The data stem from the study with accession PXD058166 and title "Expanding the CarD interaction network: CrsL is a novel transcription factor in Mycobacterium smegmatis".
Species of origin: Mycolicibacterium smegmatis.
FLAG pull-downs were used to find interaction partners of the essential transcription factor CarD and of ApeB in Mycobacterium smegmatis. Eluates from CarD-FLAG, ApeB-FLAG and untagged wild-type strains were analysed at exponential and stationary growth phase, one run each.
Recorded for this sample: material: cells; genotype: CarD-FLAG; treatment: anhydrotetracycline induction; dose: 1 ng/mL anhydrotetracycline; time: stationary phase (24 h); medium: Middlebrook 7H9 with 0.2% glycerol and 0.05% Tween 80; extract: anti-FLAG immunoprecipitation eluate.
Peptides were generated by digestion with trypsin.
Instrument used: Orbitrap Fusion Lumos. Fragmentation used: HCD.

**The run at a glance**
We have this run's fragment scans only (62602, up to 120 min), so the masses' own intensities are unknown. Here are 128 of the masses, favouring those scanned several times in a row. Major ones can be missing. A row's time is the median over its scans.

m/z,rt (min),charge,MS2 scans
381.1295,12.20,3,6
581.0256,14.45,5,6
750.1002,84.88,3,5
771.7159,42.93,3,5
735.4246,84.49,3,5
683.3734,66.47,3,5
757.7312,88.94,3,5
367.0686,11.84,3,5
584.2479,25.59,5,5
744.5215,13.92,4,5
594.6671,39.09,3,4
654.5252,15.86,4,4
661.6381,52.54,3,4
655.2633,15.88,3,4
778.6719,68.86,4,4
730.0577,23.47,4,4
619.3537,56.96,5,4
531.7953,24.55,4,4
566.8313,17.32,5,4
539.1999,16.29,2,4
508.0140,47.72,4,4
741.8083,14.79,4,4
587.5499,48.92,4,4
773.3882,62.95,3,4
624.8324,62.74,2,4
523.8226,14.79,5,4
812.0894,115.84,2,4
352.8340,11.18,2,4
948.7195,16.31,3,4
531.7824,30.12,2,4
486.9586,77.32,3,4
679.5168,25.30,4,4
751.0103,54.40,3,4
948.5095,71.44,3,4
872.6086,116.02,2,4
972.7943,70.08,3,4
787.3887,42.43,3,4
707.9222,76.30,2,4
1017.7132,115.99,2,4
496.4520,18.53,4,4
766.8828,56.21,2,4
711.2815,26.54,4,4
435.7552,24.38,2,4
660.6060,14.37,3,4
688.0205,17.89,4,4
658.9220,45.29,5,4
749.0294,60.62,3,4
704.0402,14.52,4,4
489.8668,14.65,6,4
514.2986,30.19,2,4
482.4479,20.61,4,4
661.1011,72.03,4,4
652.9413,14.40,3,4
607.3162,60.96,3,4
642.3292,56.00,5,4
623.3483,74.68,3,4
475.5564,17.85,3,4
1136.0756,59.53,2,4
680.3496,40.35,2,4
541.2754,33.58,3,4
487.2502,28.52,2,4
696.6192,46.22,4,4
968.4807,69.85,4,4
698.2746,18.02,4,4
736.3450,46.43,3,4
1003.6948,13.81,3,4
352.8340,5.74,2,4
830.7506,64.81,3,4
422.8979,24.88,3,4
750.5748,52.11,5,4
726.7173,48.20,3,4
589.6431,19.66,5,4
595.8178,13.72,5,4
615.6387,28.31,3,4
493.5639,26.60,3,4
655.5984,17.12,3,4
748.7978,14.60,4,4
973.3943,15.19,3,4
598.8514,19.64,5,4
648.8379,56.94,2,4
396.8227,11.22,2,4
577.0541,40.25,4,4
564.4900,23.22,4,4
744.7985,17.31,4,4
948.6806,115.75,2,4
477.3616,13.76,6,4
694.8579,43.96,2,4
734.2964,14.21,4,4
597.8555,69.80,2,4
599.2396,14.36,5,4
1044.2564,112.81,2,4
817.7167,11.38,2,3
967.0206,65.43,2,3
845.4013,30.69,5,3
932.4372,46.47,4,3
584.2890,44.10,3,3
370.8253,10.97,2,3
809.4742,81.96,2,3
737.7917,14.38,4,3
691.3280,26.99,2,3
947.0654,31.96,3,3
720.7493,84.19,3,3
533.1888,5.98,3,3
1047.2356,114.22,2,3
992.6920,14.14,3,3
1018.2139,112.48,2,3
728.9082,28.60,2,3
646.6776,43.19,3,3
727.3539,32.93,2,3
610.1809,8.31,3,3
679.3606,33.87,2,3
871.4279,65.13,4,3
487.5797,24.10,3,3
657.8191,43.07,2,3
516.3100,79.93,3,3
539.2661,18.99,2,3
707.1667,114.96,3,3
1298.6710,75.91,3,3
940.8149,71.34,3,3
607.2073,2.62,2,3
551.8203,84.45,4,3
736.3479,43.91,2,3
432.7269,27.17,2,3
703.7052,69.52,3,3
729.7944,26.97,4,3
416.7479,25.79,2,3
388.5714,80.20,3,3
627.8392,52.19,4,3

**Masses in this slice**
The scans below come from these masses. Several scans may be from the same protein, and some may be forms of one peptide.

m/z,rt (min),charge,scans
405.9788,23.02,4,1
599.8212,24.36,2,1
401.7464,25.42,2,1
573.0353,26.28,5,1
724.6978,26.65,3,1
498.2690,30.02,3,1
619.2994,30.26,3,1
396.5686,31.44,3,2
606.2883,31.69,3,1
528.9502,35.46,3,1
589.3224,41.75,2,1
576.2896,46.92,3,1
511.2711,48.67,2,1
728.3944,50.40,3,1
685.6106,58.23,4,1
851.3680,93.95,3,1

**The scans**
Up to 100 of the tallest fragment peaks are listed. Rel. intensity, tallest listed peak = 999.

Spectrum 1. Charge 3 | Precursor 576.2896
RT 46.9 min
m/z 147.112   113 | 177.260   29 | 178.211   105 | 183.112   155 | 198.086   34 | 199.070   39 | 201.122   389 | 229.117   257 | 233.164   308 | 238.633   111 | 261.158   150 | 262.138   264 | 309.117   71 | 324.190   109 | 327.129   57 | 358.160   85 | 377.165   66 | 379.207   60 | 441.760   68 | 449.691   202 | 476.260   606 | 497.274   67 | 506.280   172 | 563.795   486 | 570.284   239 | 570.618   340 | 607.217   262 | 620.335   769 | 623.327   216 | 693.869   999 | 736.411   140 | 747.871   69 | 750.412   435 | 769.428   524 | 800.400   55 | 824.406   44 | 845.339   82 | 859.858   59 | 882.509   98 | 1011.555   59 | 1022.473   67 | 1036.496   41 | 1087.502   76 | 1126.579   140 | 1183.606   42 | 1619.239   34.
Peak annotations:
- 476.260: y4
- 570.618: precursor-H2O+++ M+1
- 570.284: precursor-H2O+++
- 623.327: y5
- 736.411: y6
- 238.633: y4++
- 845.339: b7-H2O
- 1087.502: b9-NH3
- 747.871: y12-NH3++
- 379.207: y3
- 327.129: b3-NH3
- 199.070: b2-NH3
- 198.086: b2-H2O
Candidate sequences:
* QSQEQFDKLFPGFR [0.90]
Probably mixed in: EVIFLDELPRNPTGK [z=3] - y1 147.112, b2 229.117, y7 769.428, y8 882.509, y9 1011.555, y10 1126.579

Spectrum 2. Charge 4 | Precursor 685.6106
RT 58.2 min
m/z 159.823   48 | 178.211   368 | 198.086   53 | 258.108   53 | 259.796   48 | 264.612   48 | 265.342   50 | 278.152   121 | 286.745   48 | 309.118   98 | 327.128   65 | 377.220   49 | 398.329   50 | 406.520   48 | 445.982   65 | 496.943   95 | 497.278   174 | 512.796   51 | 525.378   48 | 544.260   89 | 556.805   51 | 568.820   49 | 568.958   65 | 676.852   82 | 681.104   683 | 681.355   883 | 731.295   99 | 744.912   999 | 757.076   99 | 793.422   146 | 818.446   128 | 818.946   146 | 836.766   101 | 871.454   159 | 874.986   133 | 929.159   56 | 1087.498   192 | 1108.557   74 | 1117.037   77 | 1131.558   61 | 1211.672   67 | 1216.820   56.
Peak annotations:
- 744.912: y13++
- 681.355: precursor-NH3++++
- 681.104: precursor-H2O++++
- 1087.498: b9-NH3
- 818.946: y14++ M+1
- 874.986: y15++
- 818.446: y14++
- 278.152: y2
- 731.295: b6-NH3
- 496.943: y13+++
- 1117.037: b19-NH3++
- 327.128: b3-NH3
- 258.108: QE internal
- 198.086: b2-H2O
- 377.220: y3
Candidate sequences:
* QSQEQFDKLFPGFRTEPLTLVMK [0.60]

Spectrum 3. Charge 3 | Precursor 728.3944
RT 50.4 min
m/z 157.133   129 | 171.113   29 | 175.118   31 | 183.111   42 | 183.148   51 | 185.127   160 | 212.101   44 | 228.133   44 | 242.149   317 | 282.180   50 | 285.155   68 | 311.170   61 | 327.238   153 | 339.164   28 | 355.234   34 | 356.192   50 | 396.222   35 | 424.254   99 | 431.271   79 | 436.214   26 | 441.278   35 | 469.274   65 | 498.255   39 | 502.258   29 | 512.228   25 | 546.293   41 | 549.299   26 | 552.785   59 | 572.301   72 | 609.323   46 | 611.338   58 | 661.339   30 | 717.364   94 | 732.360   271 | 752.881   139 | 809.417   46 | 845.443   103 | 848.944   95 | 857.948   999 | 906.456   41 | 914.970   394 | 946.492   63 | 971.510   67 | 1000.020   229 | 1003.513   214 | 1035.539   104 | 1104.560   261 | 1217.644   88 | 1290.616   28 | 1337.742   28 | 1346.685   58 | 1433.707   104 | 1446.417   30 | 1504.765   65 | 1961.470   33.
Peak annotations:
- 857.948: y16++
- 914.970: y17++
- 242.149: b3
- 732.360: y6
- 1104.560: y10
- 1000.020: y19++
- 1003.513: y9
- 185.127: b2
- 327.238: a4
- 752.881: y14++
- 157.133: a2
- 1035.539: y20++
- 1433.707: y13
- 845.443: y7
- 848.944: y16-H2O++
- 717.364: y13++
- 1217.644: y11
- 431.271: y3
- 285.155: GLN internal
- 971.510: y18++
- 1504.765: y14
- 469.274: b5
- 946.492: y8
- 552.785: y10++
- 611.338: PLASEL internal
- 1346.685: y12
- 356.192: AGLN internal
- 282.180: PLA internal
- 609.323: y11++
- 809.417: y15++
- 212.101: NP internal
- 228.133: LN internal
- 906.456: y17-NH3++
- 546.293: y4
- 498.255: PLASE internal
- 441.278: a5
- 396.222: NPLA internal
- 355.234: b4
- 175.118: y1
- 502.258: y9++
- 171.113: GL internal
- 549.299: b6-NH3
Candidate sequences:
* LAGLNPLASELTGTIGEDQKR [0.99]

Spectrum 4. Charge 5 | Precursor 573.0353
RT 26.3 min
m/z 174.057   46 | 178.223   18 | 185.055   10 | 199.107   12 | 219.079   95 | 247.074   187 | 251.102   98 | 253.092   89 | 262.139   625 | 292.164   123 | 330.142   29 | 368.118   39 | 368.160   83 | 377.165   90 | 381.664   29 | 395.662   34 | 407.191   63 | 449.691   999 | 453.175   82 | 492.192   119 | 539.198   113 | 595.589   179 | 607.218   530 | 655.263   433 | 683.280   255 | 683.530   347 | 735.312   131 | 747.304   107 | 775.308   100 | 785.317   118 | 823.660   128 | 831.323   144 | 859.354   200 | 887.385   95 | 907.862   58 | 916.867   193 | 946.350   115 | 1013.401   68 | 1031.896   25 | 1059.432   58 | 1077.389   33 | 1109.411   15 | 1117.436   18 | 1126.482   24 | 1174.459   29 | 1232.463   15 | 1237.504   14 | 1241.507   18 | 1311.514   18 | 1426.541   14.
Peak annotations: none made
Candidate sequences: unknown

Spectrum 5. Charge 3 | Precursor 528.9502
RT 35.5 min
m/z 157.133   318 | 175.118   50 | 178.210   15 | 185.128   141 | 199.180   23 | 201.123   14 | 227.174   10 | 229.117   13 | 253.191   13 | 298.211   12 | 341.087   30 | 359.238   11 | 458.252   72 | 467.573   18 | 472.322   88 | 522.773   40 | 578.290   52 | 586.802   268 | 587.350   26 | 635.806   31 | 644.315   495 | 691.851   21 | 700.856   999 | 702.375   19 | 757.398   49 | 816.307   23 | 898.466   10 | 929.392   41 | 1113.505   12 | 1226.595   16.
Peak annotations:
- 700.856: y12++
- 644.315: y11++
- 157.133: a2
- 586.802: y10++
- 185.128: b2
- 472.322: y4
- 458.252: y8++
- 578.290: y10-NH3++
- 175.118: y1
- 757.398: y13++
- 522.773: y9++
- 635.806: y11-NH3++
- 587.350: y5
- 199.180: LL-CO internal
- 691.851: y12-H2O++
- 702.375: y6
- 467.573: y12+++
- 1226.595: b11
- 201.123: LD-CO internal
- 229.117: LD internal
- 1113.505: b10
- 298.211: b3
- 359.238: y3
- 898.466: y8-NH3
- 227.174: LL internal
Candidate sequences:
* ALLDQEGRDDLALR [0.99]

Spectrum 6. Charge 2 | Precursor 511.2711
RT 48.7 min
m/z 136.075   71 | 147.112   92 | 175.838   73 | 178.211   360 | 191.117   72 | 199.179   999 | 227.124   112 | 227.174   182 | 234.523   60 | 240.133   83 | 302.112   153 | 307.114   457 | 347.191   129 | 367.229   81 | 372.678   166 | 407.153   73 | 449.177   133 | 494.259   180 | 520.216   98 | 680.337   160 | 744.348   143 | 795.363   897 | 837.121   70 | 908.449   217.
Peak annotations:
- 199.179: a2
- 795.363: y6
- 908.449: y7
- 227.174: b2
- 494.259: y4
- 680.337: y5
- 302.112: DW internal
- 449.177: DWF internal
- 347.191: y3
- 520.216: DWFA internal
- 147.112: y1
Candidate sequences:
* IIDWFAEK [0.99]

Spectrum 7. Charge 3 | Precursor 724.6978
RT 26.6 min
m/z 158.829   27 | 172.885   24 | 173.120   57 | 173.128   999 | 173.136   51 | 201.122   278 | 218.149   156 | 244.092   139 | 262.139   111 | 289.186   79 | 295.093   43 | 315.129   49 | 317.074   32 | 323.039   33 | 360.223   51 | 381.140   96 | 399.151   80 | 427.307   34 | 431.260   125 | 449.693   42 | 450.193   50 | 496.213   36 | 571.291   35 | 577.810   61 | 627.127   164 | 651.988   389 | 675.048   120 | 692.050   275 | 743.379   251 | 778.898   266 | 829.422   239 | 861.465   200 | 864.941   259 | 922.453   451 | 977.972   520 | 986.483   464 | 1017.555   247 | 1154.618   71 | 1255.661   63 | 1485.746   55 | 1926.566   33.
Peak annotations:
- 173.128: a2
- 977.972: b20++
- 986.483: y20++
- 922.453: y19++
- 201.122: b2
- 778.898: y16++
- 864.941: y18++
- 743.379: y15++
- 1017.555: y11
- 829.422: y17++
- 861.465: y9
- 218.149: y2
- 244.092: QD internal
- 431.260: y5
- 289.186: y3
- 1154.618: y12
- 1255.661: y13
- 577.810: y12++
- 1485.746: y15
- 360.223: y4
- 315.129: QDA internal
Candidate sequences:
* TVQDATATETHGVTLTDAAAAK [0.99]

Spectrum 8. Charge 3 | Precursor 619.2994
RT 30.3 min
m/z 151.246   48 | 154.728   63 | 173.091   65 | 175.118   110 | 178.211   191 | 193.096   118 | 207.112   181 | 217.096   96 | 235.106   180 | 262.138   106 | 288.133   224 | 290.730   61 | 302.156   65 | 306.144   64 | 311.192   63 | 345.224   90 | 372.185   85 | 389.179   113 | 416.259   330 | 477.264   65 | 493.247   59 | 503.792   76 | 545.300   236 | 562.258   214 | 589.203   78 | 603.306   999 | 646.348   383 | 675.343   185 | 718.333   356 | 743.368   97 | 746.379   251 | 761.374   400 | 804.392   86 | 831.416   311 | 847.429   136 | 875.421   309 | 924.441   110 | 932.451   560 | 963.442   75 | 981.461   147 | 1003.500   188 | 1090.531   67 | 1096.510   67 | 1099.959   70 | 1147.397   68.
Peak annotations:
- 932.451: b8
- 761.374: y7
- 646.348: y6
- 416.259: y4
- 875.421: b7
- 746.379: b6
- 545.300: y5
- 562.258: b4
- 675.343: b5
- 981.461: y9
- 847.429: a7
- 924.441: y8
- 175.118: y1
- 743.368: y7-H2O
- 345.224: y3
- 372.185: y7-H2O++
- 963.442: y9-H2O
Candidate sequences:
* FREEIAEGYDTEAAVR [0.99]

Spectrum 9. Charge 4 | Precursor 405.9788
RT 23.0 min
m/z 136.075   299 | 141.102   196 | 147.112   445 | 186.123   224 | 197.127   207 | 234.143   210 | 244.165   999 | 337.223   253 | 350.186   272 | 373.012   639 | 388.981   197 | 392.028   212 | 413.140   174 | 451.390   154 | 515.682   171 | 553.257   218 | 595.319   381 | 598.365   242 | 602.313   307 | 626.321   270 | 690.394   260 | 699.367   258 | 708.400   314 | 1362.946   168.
Peak annotations:
- 147.112: y1
- 595.319: b6
- 708.400: b7
- 602.313: y5
- 350.186: y6++
- 690.394: b7-H2O
- 699.367: y6
- 553.257: PPDDK internal
Candidate sequences:
* TSHVVAILTPPDDKK [0.90]

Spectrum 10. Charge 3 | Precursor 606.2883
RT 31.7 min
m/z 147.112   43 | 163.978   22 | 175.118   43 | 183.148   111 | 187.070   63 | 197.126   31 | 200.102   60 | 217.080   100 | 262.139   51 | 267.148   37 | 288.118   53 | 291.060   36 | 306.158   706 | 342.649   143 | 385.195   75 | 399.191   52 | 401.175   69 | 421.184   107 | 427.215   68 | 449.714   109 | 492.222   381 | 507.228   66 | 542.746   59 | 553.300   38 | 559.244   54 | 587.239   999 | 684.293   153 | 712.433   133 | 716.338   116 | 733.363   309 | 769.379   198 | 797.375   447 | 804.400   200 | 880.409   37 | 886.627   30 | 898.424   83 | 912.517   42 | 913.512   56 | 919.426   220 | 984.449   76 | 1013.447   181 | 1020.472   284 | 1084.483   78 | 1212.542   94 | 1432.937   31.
Peak annotations:
- 587.239: b5
- 306.158: y2
- 797.375: b7
- 492.222: y4
- 733.363: y6
- 1020.472: y9
- 919.426: y8
- 804.400: y7
- 769.379: a7
- 1013.447: b9
- 684.293: b6
- 342.649: b6++
- 716.338: y6-NH3
- 449.714: b8++
- 421.184: y3
- 217.080: TD internal
- 1212.542: b11
- 898.424: b8
- 1084.483: b10
- 401.175: b3
- 427.215: PITD internal
- 507.228: b9++
- 187.070: GE internal
- 200.102: AQ internal
- 542.746: b10++
- 559.244: a5
- 288.118: TDA internal
- 399.191: b7++
- 175.118: y1
- 880.409: b8-H2O
Candidate sequences:
* REDGEPITDAQIADMR [0.99]

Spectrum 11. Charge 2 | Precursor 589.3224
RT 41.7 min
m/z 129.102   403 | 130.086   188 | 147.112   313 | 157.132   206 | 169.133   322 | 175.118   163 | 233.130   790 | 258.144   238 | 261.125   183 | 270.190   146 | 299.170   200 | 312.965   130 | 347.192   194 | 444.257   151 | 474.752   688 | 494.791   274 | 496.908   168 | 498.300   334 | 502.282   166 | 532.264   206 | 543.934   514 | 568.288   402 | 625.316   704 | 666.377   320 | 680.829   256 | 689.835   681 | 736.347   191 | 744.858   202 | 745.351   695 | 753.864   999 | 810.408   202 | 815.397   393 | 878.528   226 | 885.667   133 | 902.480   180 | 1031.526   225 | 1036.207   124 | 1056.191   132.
Peak annotations:
- 129.102: y1-H2O
- 498.300: b4
- 147.112: y1
- 258.144: y2-H2O
- 1031.526: b8
- 347.192: y3
- 130.086: y1-NH3
- 902.480: b7
- 270.190: b2
Candidate sequences:
* RIIDWFAEK [0.98]

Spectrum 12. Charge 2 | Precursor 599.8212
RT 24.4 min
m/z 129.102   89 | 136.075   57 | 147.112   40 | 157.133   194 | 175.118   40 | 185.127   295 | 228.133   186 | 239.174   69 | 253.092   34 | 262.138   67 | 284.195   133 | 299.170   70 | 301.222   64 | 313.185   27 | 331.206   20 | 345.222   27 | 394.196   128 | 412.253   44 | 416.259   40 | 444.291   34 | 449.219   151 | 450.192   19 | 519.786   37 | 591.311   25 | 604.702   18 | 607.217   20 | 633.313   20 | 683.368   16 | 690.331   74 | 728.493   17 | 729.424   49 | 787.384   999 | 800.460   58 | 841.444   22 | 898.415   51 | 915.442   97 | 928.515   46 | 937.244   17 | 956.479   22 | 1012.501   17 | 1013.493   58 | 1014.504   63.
Peak annotations:
- 787.384: y8
- 185.127: b2
- 157.133: a2
- 228.133: VQ internal
- 284.195: b3
- 394.196: y8++
- 915.442: y9
- 690.331: y7
- 299.170: AVQ internal
- 1014.504: y10
- 898.415: y9-NH3
- 412.253: b4
- 175.118: y1
- 416.259: y4
- 345.222: y3
- 591.311: precursor-NH3++
- 633.313: y6
Candidate sequences:
* IAVQPGGC[+57.0215]AGLR [0.99]

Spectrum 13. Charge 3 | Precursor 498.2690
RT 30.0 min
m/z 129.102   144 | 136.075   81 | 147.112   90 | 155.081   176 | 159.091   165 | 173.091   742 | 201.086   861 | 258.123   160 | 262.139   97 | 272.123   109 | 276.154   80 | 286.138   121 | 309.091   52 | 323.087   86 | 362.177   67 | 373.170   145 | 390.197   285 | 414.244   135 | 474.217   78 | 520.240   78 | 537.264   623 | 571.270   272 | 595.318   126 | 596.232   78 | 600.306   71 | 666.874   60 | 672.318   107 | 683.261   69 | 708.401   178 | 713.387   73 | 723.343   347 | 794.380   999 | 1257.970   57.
Relative to scan 9, this peptide measures about 128.10 Da lighter. The peaks in common include that scan's b6, b7 and y1. Shifted by that mass, divided by the ion's charge: scan 9's y5 to 474.217 (y4 here), y6 to 571.270 (y5 here), y6++ to 286.138 (y5++ here).
Peak annotations:
- 571.270: y5
- 708.401: b7
- 129.102: y1-H2O
- 595.318: b6
- 286.138: y5++
- 672.318: y6
- 262.139: y2
- 147.112: y1
- 474.217: y4
Candidate sequences:
* TSHVVAILTPPDDK [0.90]

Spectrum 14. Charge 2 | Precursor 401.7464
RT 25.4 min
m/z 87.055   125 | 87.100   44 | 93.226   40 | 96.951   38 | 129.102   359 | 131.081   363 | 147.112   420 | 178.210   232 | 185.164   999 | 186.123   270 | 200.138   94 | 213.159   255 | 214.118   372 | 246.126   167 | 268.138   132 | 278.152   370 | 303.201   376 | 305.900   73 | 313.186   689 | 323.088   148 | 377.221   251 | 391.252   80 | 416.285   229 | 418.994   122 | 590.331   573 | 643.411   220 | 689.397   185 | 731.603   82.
Peak annotations:
- 185.164: a2
- 313.186: VNV internal
- 590.331: y5
- 147.112: y1
- 214.118: VN internal
- 278.152: y2
- 129.102: y1-H2O
- 186.123: VN-CO internal
- 213.159: b2
- 377.221: y3
- 689.397: y6
- 87.055: imm. N
Candidate sequences:
* LVNVVMK [0.99]

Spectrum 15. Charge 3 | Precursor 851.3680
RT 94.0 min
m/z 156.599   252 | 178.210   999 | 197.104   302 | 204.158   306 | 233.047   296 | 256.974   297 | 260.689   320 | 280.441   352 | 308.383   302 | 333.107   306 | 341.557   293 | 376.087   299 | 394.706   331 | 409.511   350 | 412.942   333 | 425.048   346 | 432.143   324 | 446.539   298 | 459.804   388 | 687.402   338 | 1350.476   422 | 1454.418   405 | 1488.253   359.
Peak annotations: none made
Candidate sequences: not identified

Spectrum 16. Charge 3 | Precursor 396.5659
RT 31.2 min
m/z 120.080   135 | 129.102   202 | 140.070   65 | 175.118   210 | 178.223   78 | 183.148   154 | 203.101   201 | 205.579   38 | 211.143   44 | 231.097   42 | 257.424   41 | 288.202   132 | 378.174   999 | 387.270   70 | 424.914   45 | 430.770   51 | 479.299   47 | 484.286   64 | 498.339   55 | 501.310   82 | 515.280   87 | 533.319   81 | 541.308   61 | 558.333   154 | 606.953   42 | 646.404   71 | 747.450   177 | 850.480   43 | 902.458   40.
Peak annotations:
- 175.118: y1
- 203.101: a2
- 747.450: y6
- 533.319: y4
- 646.404: y5
- 430.770: y7++
- 479.299: y8++
- 231.097: b2
Candidate sequences:
* TEPLTLVMKR [0.99]

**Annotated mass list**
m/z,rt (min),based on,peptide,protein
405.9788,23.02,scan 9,TSHVVAILTPPDDKK,mmpL3
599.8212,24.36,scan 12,IAVQPGGC[+57.0215]AGLR,HesB/YadR/YfhF family protein (A0R061)
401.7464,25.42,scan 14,LVNVVMK,mmpL3
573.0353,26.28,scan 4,unassigned,-
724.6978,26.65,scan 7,TVQDATATETHGVTLTDAAAAK,HesB/YadR/YfhF family protein (A0R061)
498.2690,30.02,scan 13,TSHVVAILTPPDDK,mmpL3
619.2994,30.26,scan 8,FREEIAEGYDTEAAVR,mmpL3
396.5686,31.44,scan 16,TEPLTLVMKR,mmpL3
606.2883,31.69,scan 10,REDGEPITDAQIADMR,mmpL3
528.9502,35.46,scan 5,ALLDQEGRDDLALR,HesB/YadR/YfhF family protein (A0R061)
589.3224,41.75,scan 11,RIIDWFAEK,mmpL3
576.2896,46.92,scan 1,QSQEQFDKLFPGFR,mmpL3
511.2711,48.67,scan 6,IIDWFAEK,mmpL3
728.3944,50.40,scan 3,LAGLNPLASELTGTIGEDQKR,mmpL3
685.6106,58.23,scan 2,QSQEQFDKLFPGFRTEPLTLVMK (uncertain),"mmpL3, if the peptide is right"
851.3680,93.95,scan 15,unassigned,-

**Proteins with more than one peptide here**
- Scans 1, 3, 6, 8, 9, 10, 11, 13, 14 and 16: 10 peptides of Trehalose monomycolate exporter MmpL3 (mmpL3, A0QP27). These scans cover residues 66-80, 168-188, 265-280, 367-375, 393-399 and 440-478 of its 1013 residues. Scan 2 may belong here too.
- Scans 5, 7 and 12: 3 peptides of HesB/YadR/YfhF family protein (MSMEG_4272, A0R061). These scans cover residues 2-23 and 26-51 of its 118 residues.